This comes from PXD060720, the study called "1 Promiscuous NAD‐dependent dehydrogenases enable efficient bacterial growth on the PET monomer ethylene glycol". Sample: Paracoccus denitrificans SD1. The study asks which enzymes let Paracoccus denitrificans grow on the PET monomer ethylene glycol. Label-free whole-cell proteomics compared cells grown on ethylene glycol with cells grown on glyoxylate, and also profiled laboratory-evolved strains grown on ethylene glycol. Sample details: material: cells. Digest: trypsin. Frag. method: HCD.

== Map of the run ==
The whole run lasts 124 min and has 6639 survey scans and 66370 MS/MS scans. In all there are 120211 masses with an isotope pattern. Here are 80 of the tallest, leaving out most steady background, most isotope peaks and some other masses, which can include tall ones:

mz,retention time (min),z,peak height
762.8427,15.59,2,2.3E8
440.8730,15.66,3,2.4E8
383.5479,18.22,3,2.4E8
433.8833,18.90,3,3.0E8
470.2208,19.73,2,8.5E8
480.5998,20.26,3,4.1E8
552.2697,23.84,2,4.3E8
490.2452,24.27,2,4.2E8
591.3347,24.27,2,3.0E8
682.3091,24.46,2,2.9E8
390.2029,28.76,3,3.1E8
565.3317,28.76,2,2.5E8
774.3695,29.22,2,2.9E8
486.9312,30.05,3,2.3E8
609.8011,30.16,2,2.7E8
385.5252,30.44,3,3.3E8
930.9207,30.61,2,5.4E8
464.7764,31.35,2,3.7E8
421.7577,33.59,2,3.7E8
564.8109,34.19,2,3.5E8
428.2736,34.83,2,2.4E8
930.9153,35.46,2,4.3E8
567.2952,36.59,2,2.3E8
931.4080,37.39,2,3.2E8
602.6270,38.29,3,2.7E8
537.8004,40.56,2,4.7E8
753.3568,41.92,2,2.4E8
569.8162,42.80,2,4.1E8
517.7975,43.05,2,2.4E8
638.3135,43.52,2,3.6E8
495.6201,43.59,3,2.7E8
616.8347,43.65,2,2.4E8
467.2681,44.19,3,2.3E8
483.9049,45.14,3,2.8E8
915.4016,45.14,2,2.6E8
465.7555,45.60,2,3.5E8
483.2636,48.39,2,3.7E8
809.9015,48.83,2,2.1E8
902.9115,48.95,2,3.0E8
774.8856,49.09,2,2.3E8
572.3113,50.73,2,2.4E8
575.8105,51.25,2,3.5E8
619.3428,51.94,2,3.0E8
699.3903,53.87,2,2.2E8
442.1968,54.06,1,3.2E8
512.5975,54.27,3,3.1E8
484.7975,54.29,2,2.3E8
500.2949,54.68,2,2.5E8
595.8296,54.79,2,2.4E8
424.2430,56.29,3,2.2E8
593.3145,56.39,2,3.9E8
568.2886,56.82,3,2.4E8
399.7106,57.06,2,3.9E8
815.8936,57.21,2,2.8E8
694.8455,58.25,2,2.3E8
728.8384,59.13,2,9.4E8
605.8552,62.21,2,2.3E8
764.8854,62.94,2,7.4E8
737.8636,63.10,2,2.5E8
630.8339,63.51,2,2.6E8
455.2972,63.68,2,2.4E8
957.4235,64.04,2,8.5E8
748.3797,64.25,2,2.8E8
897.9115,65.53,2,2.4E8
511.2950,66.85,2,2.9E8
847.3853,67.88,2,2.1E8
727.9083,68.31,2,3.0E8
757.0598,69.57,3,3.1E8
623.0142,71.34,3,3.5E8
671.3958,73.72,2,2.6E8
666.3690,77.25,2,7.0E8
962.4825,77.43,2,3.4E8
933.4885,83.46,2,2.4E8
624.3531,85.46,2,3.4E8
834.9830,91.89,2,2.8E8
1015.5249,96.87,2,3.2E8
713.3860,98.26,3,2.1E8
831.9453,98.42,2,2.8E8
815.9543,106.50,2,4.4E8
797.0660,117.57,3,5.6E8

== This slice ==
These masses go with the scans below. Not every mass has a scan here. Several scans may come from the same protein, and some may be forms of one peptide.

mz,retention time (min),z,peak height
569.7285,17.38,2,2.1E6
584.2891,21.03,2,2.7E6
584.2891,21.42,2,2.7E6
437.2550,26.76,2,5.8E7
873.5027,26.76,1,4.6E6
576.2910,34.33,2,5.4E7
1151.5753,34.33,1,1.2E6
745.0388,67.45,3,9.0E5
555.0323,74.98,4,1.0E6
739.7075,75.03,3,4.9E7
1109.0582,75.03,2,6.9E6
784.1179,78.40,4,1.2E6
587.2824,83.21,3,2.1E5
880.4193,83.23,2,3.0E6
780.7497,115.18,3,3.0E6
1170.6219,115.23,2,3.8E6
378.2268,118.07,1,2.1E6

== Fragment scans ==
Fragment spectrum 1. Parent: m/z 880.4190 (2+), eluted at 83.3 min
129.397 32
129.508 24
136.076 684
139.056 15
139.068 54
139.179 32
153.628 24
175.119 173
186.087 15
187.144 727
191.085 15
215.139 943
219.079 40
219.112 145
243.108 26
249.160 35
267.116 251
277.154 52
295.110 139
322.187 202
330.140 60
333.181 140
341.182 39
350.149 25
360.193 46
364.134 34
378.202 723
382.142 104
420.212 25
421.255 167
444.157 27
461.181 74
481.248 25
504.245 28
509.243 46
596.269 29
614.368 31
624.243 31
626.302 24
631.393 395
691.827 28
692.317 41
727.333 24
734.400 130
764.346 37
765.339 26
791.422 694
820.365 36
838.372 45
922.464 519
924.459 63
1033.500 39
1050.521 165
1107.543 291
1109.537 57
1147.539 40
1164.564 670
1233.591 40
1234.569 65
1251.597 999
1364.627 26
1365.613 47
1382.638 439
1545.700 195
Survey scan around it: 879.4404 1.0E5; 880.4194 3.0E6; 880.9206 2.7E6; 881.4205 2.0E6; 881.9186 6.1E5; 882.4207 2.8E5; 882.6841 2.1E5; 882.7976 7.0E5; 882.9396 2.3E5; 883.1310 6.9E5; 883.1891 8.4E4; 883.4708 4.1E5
Rank 1: TLYMSGGQMGCPIVFR
Posterior probability: 0.90
Alternative assignments: n/a
Source protein: Pyruvate dehydrogenase E1 component subunit beta (Pden_3891, A1B8W3)
Identified fragments: 1251.597: y12; 215.139: b2; 187.144: a2; 378.202: b3; 791.422: y7; 136.076: immonium Y; 1164.564: y11; 922.464: y8; 1382.638: y13; 631.393: y5; 1107.543: y10; 267.116: internal YM-CO; 322.187: y2; 1545.700: y14; 175.119: y1; 421.255: y3; 1050.521: y9; 295.110: internal YM; 734.400: y6; 382.142: internal YMS; 1234.569: y12-NH3; 330.140: internal SGGQ; 277.154: internal LY; 1365.613: y13-NH3; 509.243: b4; 360.193: b3-H2O; 838.372: b8; 219.079: internal MS; 1233.591: y12-H2O; 1147.539: y11-NH3; 1033.500: y9-NH3; 764.346: y14-H2O^2; 820.365: b8-H2O; 249.160: internal LY-CO; 364.134: internal YMS-H2O; 614.368: y5-NH3; 596.269: b5; 691.827: y13^2; 1364.627: y13-H2O; 243.108: internal GGQ; 481.248: a4; 626.302: y12^2; 186.087: internal GQ; 191.085: internal MS-CO

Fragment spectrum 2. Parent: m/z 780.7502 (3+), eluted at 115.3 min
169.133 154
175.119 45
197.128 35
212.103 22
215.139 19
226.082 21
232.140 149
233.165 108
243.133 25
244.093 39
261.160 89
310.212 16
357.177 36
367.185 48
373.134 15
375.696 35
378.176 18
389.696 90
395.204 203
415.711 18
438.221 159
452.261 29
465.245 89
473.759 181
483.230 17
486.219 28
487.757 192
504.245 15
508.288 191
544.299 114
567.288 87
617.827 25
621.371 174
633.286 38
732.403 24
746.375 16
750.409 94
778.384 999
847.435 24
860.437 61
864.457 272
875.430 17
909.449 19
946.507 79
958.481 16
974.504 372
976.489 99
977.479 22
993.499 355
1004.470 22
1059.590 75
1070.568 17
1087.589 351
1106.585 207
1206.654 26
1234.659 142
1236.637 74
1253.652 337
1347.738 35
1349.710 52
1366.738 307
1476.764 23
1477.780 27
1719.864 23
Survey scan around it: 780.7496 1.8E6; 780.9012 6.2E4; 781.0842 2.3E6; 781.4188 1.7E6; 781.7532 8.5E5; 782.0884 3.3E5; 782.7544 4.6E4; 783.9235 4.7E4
Rank 1: (pyro)-QAIRDPNPVIFLENEILYGR
Posterior probability: 0.99
Alternative assignments: n/a
Source protein: Pyruvate dehydrogenase E1 component subunit beta (Pden_3891, A1B8W3)
Identified fragments: 778.384: b7; 974.504: b9; 993.499: y8; 1087.589: b10; 1253.652: y10; 1366.738: y11; 864.457: y7; 1106.585: y9; 395.204: y3; 487.757: b9^2; 508.288: y4; 621.371: y5; 438.221: b8^2; 169.133: internal PV-CO; 232.140: y2; 1234.659: b11; 544.299: b10^2; 233.165: internal IF-CO; 750.409: y6; 389.696: b7^2; 261.160: internal IF; 567.288: b5; 946.507: a9; 1059.590: a10; 860.437: b15^2; 1349.710: y11-NH3; 175.119: y1; 244.093: internal EN; 357.177: internal LEN; 1347.738: b12; 197.128: internal PV; 452.261: b4; 486.219: internal LENE; 617.827: b11^2; 243.133: internal LE; 732.403: y6-H2O; 847.435: y7-NH3; 1719.864: b15; 212.103: internal PN; 226.082: internal EN-H2O; 215.139: internal LE-CO; 378.176: y3-NH3; 875.430: b8; 1070.568: b10-NH3; 483.230: internal RDPN; 310.212: internal PVI; 504.245: internal FLEN; 373.134: internal ENE

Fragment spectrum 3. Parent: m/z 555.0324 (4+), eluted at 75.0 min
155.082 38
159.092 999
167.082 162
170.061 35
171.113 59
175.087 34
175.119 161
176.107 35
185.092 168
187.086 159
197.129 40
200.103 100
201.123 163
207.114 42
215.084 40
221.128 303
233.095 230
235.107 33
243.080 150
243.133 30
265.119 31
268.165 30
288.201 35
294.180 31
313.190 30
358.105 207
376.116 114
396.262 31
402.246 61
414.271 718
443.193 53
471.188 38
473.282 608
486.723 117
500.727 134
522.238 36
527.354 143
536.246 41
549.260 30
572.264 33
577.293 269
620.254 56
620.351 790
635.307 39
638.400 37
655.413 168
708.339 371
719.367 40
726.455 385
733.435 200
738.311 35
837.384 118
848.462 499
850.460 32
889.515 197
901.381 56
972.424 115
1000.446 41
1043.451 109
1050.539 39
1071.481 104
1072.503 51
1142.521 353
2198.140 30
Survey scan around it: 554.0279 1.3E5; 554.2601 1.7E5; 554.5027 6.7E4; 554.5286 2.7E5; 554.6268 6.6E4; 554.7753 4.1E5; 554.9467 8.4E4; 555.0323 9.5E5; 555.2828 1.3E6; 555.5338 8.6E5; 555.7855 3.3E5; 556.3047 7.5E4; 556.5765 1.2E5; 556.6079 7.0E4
Rank 1: VAAQHSQDYAAWYAQIPGLK
Posterior probability: 0.99
Alternative assignments: n/a
Source protein: Pyruvate dehydrogenase E1 component subunit beta (Pden_3891, A1B8W3)
Identified fragments: 159.092: immonium W; 414.271: y4; 726.455: y7; 1142.521: b11; 889.515: y8; 655.413: y6; 527.354: y5; 500.727: b9^2; 837.384: b8; 1071.481: b10; 171.113: b2; 536.246: b10^2; 1000.446: b9; 396.262: y4-H2O; 268.165: internal IPG

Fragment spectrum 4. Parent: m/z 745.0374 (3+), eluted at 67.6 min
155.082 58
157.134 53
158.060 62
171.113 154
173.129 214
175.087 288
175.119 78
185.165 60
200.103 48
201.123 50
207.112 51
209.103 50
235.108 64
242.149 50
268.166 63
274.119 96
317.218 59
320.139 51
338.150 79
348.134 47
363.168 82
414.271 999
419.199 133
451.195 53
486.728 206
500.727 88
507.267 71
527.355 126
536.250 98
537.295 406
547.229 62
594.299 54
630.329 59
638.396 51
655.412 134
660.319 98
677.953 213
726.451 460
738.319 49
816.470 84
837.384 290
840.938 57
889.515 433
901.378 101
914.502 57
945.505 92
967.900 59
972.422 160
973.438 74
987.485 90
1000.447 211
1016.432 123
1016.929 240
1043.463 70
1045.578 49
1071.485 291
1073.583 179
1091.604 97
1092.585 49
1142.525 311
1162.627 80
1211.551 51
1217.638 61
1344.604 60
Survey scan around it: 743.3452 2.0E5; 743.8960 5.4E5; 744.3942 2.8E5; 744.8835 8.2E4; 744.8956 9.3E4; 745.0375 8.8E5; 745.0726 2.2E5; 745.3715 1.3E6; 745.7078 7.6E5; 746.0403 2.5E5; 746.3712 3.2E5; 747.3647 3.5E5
Against scan 3, this peptide measures about 15.99 Da heavier. The peaks in common include scan 3's b10, b10^2, b11, y4, y5, y6, y7 and y8.
Rank 1: VAAQHSQDYAAW(ox)YAQIPGLK
Posterior probability: 0.90
Alternative assignments: n/a
Source protein: Pyruvate dehydrogenase E1 component subunit beta (Pden_3891, A1B8W3)
Identified fragments: 414.271: y4; 726.451: y7; 889.515: y8; 1142.525: b11; 1071.485: b10; 837.384: b8; 1000.447: b9; 171.113: b2; 655.412: y6; 419.199: b8^2; 527.355: y5; 536.250: b10^2; 274.119: internal AW(ox); 987.485: y17-H2O^2; 500.727: b9^2; 363.168: internal YAQ; 1162.627: y10; 507.267: b5; 235.108: internal YA; 268.166: internal IPG; 1344.604: b12; 317.218: y3; 155.082: internal PG; 594.299: b6; 207.112: internal YA-CO; 242.149: b3; 200.103: internal AQ

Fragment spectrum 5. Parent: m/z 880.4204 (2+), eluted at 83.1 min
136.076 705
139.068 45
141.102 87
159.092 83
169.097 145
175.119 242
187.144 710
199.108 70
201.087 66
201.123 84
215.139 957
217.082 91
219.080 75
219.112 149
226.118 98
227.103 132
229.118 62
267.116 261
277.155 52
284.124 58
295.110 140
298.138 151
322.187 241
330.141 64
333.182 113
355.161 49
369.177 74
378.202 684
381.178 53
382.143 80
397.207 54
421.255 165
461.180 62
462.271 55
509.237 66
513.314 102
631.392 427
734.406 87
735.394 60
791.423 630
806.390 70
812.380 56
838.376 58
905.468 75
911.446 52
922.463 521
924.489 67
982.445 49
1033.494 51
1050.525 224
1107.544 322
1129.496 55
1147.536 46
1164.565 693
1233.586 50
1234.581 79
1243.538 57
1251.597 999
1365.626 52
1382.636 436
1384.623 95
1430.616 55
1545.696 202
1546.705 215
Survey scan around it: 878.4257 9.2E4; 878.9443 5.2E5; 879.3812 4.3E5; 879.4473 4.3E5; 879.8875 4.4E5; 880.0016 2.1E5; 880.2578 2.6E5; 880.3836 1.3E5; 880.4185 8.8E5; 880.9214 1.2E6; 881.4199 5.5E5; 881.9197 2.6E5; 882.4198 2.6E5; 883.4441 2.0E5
Same precursor as scan 1 and at about the same time. Recurring here: scan 1's y7, y8, y9, y10, y11, y12, y13 and y14.
Rank 1: TLYMSGGQMGCPIVFR
Posterior probability: 0.90
Alternative assignments: n/a
Source protein: Pyruvate dehydrogenase E1 component subunit beta (Pden_3891, A1B8W3)
Identified fragments: 1251.597: y12; 215.139: b2; 187.144: a2; 136.076: immonium Y; 1164.565: y11; 378.202: b3; 791.423: y7; 922.463: y8; 1382.636: y13; 631.392: y5; 1107.544: y10; 267.116: internal YM-CO; 175.119: y1; 322.187: y2; 1050.525: y9; 1546.705: y14 iso1; 1545.696: y14; 421.255: y3; 295.110: internal YM; 734.406: y6; 382.143: internal YMS; 219.080: internal MS; 509.237: b4; 330.141: internal SGGQ; 838.376: b8; 277.155: internal LY; 1033.494: y9-NH3; 1233.586: y12-H2O; 1147.536: y11-NH3

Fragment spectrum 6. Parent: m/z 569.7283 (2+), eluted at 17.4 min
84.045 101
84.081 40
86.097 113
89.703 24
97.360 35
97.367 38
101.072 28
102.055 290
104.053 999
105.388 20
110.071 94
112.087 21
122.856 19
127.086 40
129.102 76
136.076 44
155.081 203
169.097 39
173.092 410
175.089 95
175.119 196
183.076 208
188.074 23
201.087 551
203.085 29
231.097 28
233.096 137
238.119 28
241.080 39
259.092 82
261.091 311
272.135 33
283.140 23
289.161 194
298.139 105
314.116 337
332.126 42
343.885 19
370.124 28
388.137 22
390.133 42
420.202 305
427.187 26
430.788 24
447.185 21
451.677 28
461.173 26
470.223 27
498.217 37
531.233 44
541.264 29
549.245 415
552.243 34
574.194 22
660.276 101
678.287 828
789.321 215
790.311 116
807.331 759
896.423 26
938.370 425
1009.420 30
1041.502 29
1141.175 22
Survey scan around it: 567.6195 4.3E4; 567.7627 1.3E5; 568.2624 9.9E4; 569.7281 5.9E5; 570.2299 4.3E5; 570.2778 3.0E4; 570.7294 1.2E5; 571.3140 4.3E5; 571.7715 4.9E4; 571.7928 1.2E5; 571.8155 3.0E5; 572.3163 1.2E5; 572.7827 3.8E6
Rank 1: EAMEEEMNR
Posterior probability: 0.99
Alternative assignments: n/a
Source protein: Pyruvate dehydrogenase E1 component subunit beta (Pden_3891, A1B8W3)
Identified fragments: 104.053: immonium M; 678.287: y5; 807.331: y6; 201.087: b2; 938.370: y7; 549.245: y4; 173.092: a2; 314.116: b3-H2O; 261.091: internal ME; 420.202: y3; 102.055: a1; 789.321: y6-H2O; 183.076: b2-H2O; 175.119: y1; 289.161: y2; 233.096: internal ME-CO; 84.045: immonium E-H2O; 660.276: y5-H2O; 175.089: internal AM-CO; 259.092: internal EE; 531.233: y4-H2O; 332.126: b3; 390.133: internal MEE; 241.080: internal EE-H2O; 272.135: y2-NH3; 203.085: internal AM; 370.124: internal EEE-H2O; 231.097: internal EE-CO; 461.173: b4; 388.137: internal EEE; 112.087: immonium R-NH3

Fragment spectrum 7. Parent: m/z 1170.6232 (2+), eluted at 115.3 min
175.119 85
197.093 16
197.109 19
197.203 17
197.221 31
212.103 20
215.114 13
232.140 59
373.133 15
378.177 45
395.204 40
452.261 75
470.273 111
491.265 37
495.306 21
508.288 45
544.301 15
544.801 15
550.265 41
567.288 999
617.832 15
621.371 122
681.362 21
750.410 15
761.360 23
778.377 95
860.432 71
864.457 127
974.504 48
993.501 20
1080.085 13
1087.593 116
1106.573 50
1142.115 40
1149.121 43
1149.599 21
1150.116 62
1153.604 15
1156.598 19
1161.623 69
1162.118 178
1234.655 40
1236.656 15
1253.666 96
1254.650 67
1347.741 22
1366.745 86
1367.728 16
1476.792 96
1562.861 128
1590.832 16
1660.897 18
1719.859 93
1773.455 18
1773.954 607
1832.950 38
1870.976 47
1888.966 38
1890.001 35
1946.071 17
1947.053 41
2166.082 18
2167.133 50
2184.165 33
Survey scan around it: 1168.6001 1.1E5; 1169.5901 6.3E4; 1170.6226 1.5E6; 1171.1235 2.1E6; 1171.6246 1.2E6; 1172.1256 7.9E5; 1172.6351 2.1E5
The same neutral mass as scan 2, at another charge and at about the same time. Shared peaks include scan 2's y4, y5, y6, y7, y8, y9, y10 and y11.
Rank 1: (pyro)-QAIRDPNPVIFLENEILYGR
Posterior probability: 0.99
Alternative assignments: n/a
Source protein: Pyruvate dehydrogenase E1 component subunit beta (Pden_3891, A1B8W3)
Identified fragments: 567.288: b5; 1773.954: y15; 1162.118: parent-NH3^2; 1562.861: y13; 864.457: y7; 621.371: y5; 1087.593: b10; 1476.792: b13; 1253.666: y10; 778.377: b7; 1719.859: b15; 1366.745: y11; 175.119: y1; 452.261: b4; 860.432: b15^2; 1161.623: parent-H2O^2; 232.140: y2; 1106.573: y9; 974.504: b9; 1870.976: y16-H2O; 508.288: y4; 378.177: y3-NH3; 550.265: b5-NH3; 1234.655: b11; 395.204: y3; 1888.966: y16; 1832.950: b16; 491.265: y4-NH3; 761.360: b7-NH3; 1347.741: b12; 993.501: y8; 212.103: internal PN; 1590.832: b14; 544.801: b10^2 iso1; 617.832: b11^2; 750.410: y6; 373.133: internal ENE; 544.301: b10^2; 215.114: y2-NH3

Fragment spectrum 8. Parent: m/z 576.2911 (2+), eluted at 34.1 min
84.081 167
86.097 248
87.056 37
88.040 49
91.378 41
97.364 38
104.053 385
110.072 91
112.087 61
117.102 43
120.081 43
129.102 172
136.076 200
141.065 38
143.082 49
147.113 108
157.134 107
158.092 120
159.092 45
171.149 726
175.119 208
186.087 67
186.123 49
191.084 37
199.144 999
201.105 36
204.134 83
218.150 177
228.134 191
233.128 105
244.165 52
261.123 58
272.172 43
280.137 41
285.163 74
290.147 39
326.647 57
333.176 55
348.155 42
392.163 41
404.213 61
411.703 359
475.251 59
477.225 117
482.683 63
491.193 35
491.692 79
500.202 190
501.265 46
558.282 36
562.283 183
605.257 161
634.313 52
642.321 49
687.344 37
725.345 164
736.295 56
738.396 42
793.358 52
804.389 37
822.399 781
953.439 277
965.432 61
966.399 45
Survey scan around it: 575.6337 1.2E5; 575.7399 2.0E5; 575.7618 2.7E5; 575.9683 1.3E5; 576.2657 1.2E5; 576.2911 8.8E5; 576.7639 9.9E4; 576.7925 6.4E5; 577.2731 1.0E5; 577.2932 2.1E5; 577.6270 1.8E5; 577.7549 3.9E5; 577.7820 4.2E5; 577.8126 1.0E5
Rank 1: VVMPYSAADAK
Posterior probability: 0.99
Alternative assignments: n/a
Source protein: Pyruvate dehydrogenase E1 component subunit beta (Pden_3891, A1B8W3)
Identified fragments: 199.144: b2; 822.399: y8; 171.149: a2; 104.053: immonium M; 411.703: y8^2; 953.439: y9; 136.076: immonium Y; 562.283: y6; 218.150: y2; 129.102: y1-H2O; 84.081: immonium K-NH3; 725.345: y7; 605.257: internal PYSAAD; 477.225: y9^2; 147.113: y1; 233.128: internal PY-CO; 404.213: y4; 475.251: y5; 261.123: internal PY; 333.176: y3; 88.040: immonium D; 143.082: internal AA; 348.155: internal PYS; 392.163: internal MPY; 804.389: y8-H2O

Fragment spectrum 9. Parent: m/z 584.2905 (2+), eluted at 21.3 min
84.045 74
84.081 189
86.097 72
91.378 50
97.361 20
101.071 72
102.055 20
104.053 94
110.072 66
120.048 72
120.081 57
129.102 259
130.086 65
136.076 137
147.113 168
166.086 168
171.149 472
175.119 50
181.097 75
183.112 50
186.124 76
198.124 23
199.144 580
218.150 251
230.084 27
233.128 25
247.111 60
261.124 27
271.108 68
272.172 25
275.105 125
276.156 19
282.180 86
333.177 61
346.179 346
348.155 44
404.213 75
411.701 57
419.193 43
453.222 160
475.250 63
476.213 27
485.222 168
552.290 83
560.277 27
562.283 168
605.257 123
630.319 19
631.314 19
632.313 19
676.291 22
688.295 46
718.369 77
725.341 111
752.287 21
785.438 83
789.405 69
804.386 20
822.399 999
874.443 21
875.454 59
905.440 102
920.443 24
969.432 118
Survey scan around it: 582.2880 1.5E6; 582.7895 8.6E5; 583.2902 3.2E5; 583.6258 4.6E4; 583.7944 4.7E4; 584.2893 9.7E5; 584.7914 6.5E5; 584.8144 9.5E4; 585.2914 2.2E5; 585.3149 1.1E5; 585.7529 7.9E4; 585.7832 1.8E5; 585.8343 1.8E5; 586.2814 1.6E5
Against scan 8, the neutral mass is about 16.00 Da heavier. Recurring here: that scan's y2, y3, y4, y5, y6, y7, y8 and y8^2. Moved by the same mass, divided by the ion's charge: that scan's y9 to 969.432, y9^2 to 485.222.
Rank 1: VVM(ox)PYSAADAK
Posterior probability: 0.99
Alternative assignments: n/a
Source protein: Pyruvate dehydrogenase E1 component subunit beta (Pden_3891, A1B8W3)
Identified fragments: 822.399: y8; 199.144: b2; 171.149: a2; 346.179: b3; 129.102: y1-H2O; 218.150: y2; 84.081: immonium K-NH3; 147.113: y1; 562.283: y6; 485.222: y9^2; 453.222: y9-CH4SO^2; 136.076: immonium Y; 605.257: internal PYSAAD; 969.432: y9; 725.341: y7; 905.440: y9-CH4SO; 104.053: immonium M; 282.180: b3-CH4SO; 552.290: parent-CH4SO^2; 404.213: y4; 130.086: y1-NH3; 475.250: y5; 333.177: y3; 247.111: internal VM(ox); 411.701: y8^2; 348.155: internal PYS; 419.193: internal PYSA; 261.124: internal PY; 476.213: y9-H2O^2; 233.128: internal PY-CO; 804.386: y8-H2O

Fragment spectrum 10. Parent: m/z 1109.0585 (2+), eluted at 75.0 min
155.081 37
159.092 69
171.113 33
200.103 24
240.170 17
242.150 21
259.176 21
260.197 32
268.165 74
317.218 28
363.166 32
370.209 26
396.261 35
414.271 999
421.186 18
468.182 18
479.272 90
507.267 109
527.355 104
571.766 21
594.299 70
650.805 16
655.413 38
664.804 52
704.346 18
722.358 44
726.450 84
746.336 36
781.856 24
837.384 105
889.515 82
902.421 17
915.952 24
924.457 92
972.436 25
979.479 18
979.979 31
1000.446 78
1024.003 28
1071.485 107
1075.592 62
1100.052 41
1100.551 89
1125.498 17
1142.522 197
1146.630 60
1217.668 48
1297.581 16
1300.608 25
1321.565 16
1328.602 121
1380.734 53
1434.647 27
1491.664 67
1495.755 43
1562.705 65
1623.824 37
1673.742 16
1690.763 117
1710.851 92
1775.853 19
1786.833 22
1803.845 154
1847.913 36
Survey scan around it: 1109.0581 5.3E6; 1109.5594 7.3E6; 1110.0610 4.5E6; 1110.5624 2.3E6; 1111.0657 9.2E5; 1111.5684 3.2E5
The same neutral mass as scan 3, in a different charge state and at about the same time. Recurring here: scan 3's b9, b10, b11, y4, y5, y6, y7 and y8.
Rank 1: VAAQHSQDYAAWYAQIPGLK
Posterior probability: 0.99
Alternative assignments: n/a
Source protein: Pyruvate dehydrogenase E1 component subunit beta (Pden_3891, A1B8W3)
Identified fragments: 414.271: y4; 1142.522: b11; 1803.845: b16; 1328.602: b12; 1690.763: b15; 507.267: b5; 1071.485: b10; 837.384: b8; 527.355: y5; 924.457: y16^2; 1710.851: y15; 479.272: a5; 1100.551: parent-NH3^2; 726.450: y7; 889.515: y8; 1000.446: b9; 268.165: internal IPG; 594.299: b6; 159.092: immonium W; 1491.664: b13; 1562.705: b14; 1075.592: y9; 1146.630: y10; 1380.734: y12; 664.804: b12^2; 1217.668: y11; 722.358: b7; 1495.755: y13; 1100.052: parent-H2O^2; 655.413: y6; 1623.824: y14; 155.081: internal PG; 1847.913: y16; 746.336: b13^2; 396.261: y4-H2O; 171.113: b2; 363.166: internal YAQ; 260.197: y2; 979.979: y17-NH3^2; 317.218: y3; 1024.003: y18^2; 370.209: b4; 1300.608: a12; 200.103: internal AQ; 781.856: b14^2; 915.952: y16-NH3^2; 1786.833: b16-NH3; 242.150: b3; 571.766: b11^2; 1775.853: a16; 421.186: internal AWY; 468.182: internal HSQD; 704.346: b7-H2O; 1125.498: b11-NH3; 902.421: b16^2; 1673.742: b15-NH3

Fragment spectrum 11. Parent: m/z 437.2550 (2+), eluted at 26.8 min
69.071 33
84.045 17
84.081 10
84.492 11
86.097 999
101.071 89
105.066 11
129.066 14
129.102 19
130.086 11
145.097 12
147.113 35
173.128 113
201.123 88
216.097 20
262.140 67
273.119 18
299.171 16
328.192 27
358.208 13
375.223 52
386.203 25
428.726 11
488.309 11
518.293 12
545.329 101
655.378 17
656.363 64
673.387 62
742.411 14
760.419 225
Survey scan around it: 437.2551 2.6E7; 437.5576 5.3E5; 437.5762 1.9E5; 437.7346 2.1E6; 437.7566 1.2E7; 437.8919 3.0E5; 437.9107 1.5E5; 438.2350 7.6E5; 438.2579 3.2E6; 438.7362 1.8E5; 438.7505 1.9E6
Rank 1: ISQGLLDK
Posterior probability: 0.99
Alternative assignments: n/a
Source protein: Pyruvate dehydrogenase E1 component subunit beta (Pden_3891, A1B8W3)
Identified fragments: 86.097: immonium L/I; 760.419: y7; 173.128: a2; 545.329: y5; 101.071: immonium Q; 201.123: b2; 262.140: y2; 656.363: y6-NH3; 673.387: y6; 375.223: y3; 147.113: y1; 328.192: y6-H2O^2; 386.203: b4; 216.097: internal SQ; 129.102: y1-H2O; 273.119: internal SQG; 655.378: y6-H2O; 84.045: immonium Q-NH3; 299.171: internal QGL; 742.411: y7-H2O; 358.208: a4; 488.309: y4; 130.086: y1-NH3; 84.081: immonium K-NH3

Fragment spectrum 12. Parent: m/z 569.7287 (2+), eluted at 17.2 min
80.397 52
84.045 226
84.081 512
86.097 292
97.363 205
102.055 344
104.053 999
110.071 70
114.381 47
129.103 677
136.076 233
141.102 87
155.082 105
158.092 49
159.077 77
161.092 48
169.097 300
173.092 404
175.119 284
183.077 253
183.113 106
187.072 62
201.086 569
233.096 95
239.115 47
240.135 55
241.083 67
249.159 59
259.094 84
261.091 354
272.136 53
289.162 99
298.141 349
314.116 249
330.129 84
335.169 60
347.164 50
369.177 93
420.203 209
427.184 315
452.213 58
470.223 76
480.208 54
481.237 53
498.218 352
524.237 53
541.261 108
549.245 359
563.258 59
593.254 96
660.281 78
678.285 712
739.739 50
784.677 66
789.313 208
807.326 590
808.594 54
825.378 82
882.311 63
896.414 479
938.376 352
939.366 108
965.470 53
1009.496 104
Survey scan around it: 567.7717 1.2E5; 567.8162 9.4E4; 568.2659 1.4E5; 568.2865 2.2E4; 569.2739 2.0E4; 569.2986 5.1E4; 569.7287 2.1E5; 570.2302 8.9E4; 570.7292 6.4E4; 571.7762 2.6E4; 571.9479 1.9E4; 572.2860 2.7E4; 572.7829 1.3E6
The same precursor as scan 6 and at about the same time. The peaks in common include scan 6's b2, y1, y2, y3, y4, y5, y6 and y7.
Rank 1: EAMEEEMNR
Posterior probability: 0.99
Alternative assignments: n/a
Source protein: Pyruvate dehydrogenase E1 component subunit beta (Pden_3891, A1B8W3)
Identified fragments: 104.053: immonium M; 678.285: y5; 807.326: y6; 201.086: b2; 173.092: a2; 549.245: y4; 261.091: internal ME; 938.376: y7; 102.055: a1; 175.119: y1; 183.077: b2-H2O; 314.116: b3-H2O; 84.045: immonium E-H2O; 420.203: y3; 789.313: y6-H2O; 289.162: y2; 233.096: internal ME-CO; 259.094: internal EE; 660.281: y5-H2O; 241.083: internal EE-H2O; 272.136: y2-NH3; 158.092: y1-NH3

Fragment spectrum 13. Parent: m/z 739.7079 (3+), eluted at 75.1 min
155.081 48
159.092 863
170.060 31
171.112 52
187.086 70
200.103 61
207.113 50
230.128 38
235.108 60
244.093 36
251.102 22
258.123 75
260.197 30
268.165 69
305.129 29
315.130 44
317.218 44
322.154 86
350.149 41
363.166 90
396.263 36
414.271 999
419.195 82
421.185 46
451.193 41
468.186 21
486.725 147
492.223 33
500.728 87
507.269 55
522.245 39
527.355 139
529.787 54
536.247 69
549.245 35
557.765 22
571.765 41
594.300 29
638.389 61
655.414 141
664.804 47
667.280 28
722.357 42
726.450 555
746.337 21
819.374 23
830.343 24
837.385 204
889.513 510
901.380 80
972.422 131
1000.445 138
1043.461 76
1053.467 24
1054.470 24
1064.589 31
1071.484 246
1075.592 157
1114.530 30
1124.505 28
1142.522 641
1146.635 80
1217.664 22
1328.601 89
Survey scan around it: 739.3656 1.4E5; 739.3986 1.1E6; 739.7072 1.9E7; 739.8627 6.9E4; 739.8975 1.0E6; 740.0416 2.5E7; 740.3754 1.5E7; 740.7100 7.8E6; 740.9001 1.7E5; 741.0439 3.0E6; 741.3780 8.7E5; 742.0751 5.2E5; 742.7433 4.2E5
The same neutral mass as scan 10, in a different charge state and at about the same time. Recurring here: scan 10's y4, y5, y6, y7, y8, y9, y10 and y11.
Rank 1: VAAQHSQDYAAWYAQIPGLK
Posterior probability: 0.99
Alternative assignments: n/a
Source protein: Pyruvate dehydrogenase E1 component subunit beta (Pden_3891, A1B8W3)
Identified fragments: 414.271: y4; 159.092: immonium W; 1142.522: b11; 726.450: y7; 889.513: y8; 1071.484: b10; 837.385: b8; 1075.592: y9; 655.414: y6; 527.355: y5; 1000.445: b9; 363.166: internal YAQ; 1328.601: b12; 500.728: b9^2; 322.154: internal WY-CO; 419.195: b8^2; 1146.635: y10; 258.123: internal AW; 536.247: b10^2; 268.165: internal IPG; 638.389: y6-NH3; 200.103: internal AQ; 235.108: internal YA; 507.269: b5; 529.787: y9-NH3^2; 171.112: b2; 207.113: internal YA-CO; 155.081: internal PG; 664.804: b12^2; 421.185: internal AWY; 317.218: y3; 722.357: b7; 571.765: b11^2; 350.149: internal WY; 230.128: internal AW-CO; 244.093: internal QD; 396.263: y4-H2O; 549.245: internal WYAQ; 492.223: internal YAAW; 1114.530: a11; 260.197: y2; 594.300: b6; 1124.505: b11-H2O; 1054.470: b10-H2O iso1; 1053.467: b10-H2O; 819.374: b8-H2O; 1217.664: y11; 746.337: b13^2; 468.186: internal HSQD

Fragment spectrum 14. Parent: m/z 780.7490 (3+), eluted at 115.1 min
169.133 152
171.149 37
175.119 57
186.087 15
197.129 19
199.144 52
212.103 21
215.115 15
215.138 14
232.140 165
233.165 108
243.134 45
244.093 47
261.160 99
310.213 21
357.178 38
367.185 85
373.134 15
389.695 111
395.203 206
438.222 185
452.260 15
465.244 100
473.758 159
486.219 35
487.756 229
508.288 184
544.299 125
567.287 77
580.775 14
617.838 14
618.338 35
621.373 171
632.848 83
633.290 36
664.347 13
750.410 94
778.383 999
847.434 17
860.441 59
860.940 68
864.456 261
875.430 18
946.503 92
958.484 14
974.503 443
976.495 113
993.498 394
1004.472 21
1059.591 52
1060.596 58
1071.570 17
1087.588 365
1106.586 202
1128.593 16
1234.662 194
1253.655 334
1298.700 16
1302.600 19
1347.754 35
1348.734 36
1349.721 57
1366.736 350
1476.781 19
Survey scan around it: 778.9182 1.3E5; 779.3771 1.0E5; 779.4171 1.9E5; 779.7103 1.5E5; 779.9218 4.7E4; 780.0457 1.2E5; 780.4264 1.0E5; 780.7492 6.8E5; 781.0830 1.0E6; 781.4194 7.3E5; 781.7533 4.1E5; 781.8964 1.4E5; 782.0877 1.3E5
Same precursor as scan 2 and at about the same time. Recurring here: scan 2's y4, y5, y6, y7, y8, y9, y10 and y11.
Rank 1: (pyro)-QAIRDPNPVIFLENEILYGR
Posterior probability: 0.99
Alternative assignments: n/a
Source protein: Pyruvate dehydrogenase E1 component subunit beta (Pden_3891, A1B8W3)
Identified fragments: 778.383: b7; 974.503: b9; 993.498: y8; 1087.588: b10; 1366.736: y11; 1253.655: y10; 864.456: y7; 487.756: b9^2; 395.203: y3; 1106.586: y9; 1234.662: b11; 438.222: b8^2; 508.288: y4; 621.373: y5; 232.140: y2; 169.133: internal PV-CO; 544.299: b10^2; 389.695: b7^2; 233.165: internal IF-CO; 261.160: internal IF; 750.410: y6; 946.503: a9; 567.287: b5; 860.940: b15^2 iso1; 860.441: b15^2; 1060.596: a10 iso1; 175.119: y1; 1349.721: y11-NH3; 1059.591: a10; 244.093: internal EN; 243.134: internal LE; 357.178: internal LEN; 1348.734: y11-H2O; 486.219: internal LENE; 1347.754: b12; 310.213: internal PVI; 212.103: internal PN; 1476.781: b13; 197.129: internal PV; 875.430: b8; 847.434: y7-NH3; 452.260: b4; 373.134: internal ENE; 215.115: y2-NH3; 215.138: internal LE-CO; 617.838: b11^2; 664.347: b6

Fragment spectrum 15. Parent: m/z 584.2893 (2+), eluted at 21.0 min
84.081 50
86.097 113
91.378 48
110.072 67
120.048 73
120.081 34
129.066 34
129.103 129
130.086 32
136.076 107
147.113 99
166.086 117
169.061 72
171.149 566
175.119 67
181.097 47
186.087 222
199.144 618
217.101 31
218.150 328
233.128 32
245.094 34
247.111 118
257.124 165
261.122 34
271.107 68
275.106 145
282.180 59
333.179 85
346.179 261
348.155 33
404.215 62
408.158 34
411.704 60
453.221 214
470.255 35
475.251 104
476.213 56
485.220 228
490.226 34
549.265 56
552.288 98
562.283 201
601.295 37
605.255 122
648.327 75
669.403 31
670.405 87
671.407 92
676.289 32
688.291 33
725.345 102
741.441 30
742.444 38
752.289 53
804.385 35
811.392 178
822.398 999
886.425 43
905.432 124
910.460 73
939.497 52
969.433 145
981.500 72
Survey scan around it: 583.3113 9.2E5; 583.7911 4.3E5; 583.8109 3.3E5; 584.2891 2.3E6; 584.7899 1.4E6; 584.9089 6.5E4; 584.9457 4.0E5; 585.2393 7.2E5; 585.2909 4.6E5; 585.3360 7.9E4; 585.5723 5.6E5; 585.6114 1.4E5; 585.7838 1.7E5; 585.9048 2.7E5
Same precursor as scan 9 and at about the same time. The peaks in common include that scan's y4, y5, y6, y7, y8, y8^2, y9 and y9^2.
Rank 1: VVM(ox)PYSAADAK
Posterior probability: 0.99
Alternative assignments: n/a
Source protein: Pyruvate dehydrogenase E1 component subunit beta (Pden_3891, A1B8W3)
Identified fragments: 822.398: y8; 199.144: b2; 171.149: a2; 218.150: y2; 346.179: b3; 485.220: y9^2; 453.221: y9-CH4SO^2; 562.283: y6; 969.433: y9; 129.103: y1-H2O; 905.432: y9-CH4SO; 605.255: internal PYSAAD; 247.111: internal VM(ox); 136.076: immonium Y; 475.251: y5; 725.345: y7; 147.113: y1; 552.288: parent-CH4SO^2; 333.179: y3; 404.215: y4; 411.704: y8^2; 282.180: b3-CH4SO; 476.213: y9-H2O^2; 84.081: immonium K-NH3; 886.425: b9-CH4SO; 804.385: y8-H2O; 490.226: internal PYSAA; 408.158: internal M(ox)PY; 245.094: internal M(ox)P; 261.122: internal PY; 348.155: internal PYS; 233.128: internal PY-CO; 130.086: y1-NH3; 217.101: internal M(ox)P-CO

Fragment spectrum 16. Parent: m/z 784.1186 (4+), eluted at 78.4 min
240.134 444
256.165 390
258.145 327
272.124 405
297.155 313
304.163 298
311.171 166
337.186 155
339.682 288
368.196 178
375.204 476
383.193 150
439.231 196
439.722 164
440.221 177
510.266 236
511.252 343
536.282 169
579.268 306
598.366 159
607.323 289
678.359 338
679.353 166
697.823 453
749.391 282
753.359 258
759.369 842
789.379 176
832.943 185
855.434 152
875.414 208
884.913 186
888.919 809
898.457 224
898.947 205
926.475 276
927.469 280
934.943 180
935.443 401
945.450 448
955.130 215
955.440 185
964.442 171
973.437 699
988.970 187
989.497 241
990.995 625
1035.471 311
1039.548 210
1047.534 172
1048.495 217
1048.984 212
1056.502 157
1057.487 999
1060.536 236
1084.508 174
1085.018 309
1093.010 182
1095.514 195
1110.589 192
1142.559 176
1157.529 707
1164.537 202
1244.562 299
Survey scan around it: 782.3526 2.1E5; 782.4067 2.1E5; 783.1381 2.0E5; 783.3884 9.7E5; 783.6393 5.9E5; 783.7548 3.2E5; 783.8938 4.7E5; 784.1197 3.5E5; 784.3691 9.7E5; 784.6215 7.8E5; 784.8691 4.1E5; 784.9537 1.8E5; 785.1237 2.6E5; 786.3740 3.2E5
Rank 1: AEAPAAPAQAAAPAPAPVADLSPDWPEGTPMK with a calcium ion in place of two protons (+37.947 Da) (unlocalised)
Posterior probability: 0.40
Alternative assignments: n/a
Source protein: Pyruvate dehydrogenase E1 component subunit beta (Pden_3891, A1B8W3), if the peptide is right
Identified fragments: 1057.487: y20^2; 759.369: y7; 1157.529: y10; 973.437: y18^2; 375.204: y3; 945.450: y8; 240.134: internal APA; 272.124: b3; 511.252: b6; 297.155: internal PAQ; 579.268: y10^2; 1244.562: y11; 510.266: internal PAQAAA; 439.231: internal PAQAA; 1093.010: y21^2; 368.196: internal APAQ; 964.442: y18-H2O^2; 536.282: internal PAAPAQ; 311.171: internal APAA; 337.186: internal PAAP

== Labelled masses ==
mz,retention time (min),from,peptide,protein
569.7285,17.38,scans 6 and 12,EAMEEEMNR,Pyruvate dehydrogenase E1 component subunit beta (A1B8W3)
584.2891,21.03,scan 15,VVM(ox)PYSAADAK,Pyruvate dehydrogenase E1 component subunit beta (A1B8W3)
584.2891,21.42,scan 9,VVM(ox)PYSAADAK,Pyruvate dehydrogenase E1 component subunit beta (A1B8W3)
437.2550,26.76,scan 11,ISQGLLDK,Pyruvate dehydrogenase E1 component subunit beta (A1B8W3)
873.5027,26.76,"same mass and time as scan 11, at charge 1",ISQGLLDK,Pyruvate dehydrogenase E1 component subunit beta (A1B8W3)
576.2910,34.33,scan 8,VVMPYSAADAK,Pyruvate dehydrogenase E1 component subunit beta (A1B8W3)
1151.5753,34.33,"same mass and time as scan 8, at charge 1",VVMPYSAADAK,Pyruvate dehydrogenase E1 component subunit beta (A1B8W3)
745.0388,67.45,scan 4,VAAQHSQDYAAW(ox)YAQIPGLK,Pyruvate dehydrogenase E1 component subunit beta (A1B8W3)
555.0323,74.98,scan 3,VAAQHSQDYAAWYAQIPGLK,Pyruvate dehydrogenase E1 component subunit beta (A1B8W3)
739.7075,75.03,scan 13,VAAQHSQDYAAWYAQIPGLK,Pyruvate dehydrogenase E1 component subunit beta (A1B8W3)
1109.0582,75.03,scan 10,VAAQHSQDYAAWYAQIPGLK,Pyruvate dehydrogenase E1 component subunit beta (A1B8W3)
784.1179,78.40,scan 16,"AEAPAAPAQAAAPAPAPVADLSPDWPEGTPMK, carrying a calcium ion in place of two protons (+37.947 Da) at an undetermined site (only a guess)","Pyruvate dehydrogenase E1 component subunit beta (A1B8W3), if the peptide is right"
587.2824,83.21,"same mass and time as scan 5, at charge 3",TLYMSGGQMGCPIVFR,Pyruvate dehydrogenase E1 component subunit beta (A1B8W3)
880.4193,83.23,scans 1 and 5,TLYMSGGQMGCPIVFR,Pyruvate dehydrogenase E1 component subunit beta (A1B8W3)
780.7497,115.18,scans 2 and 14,(pyro)-QAIRDPNPVIFLENEILYGR,Pyruvate dehydrogenase E1 component subunit beta (A1B8W3)
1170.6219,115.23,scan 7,(pyro)-QAIRDPNPVIFLENEILYGR,Pyruvate dehydrogenase E1 component subunit beta (A1B8W3)
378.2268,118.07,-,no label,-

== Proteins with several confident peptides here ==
- Scans 1, 2, 3, 4, 5, 6, 7, 8, 9, 10, 11, 12, 13, 14 and 15: 6 peptides of Pyruvate dehydrogenase E1 component subunit beta (Pden_3891, A1B8W3). These scans cover residues 142-150, 170-177, 231-246, 255-285 and 290-309 of its 456 residues. Scan 16 may belong here too.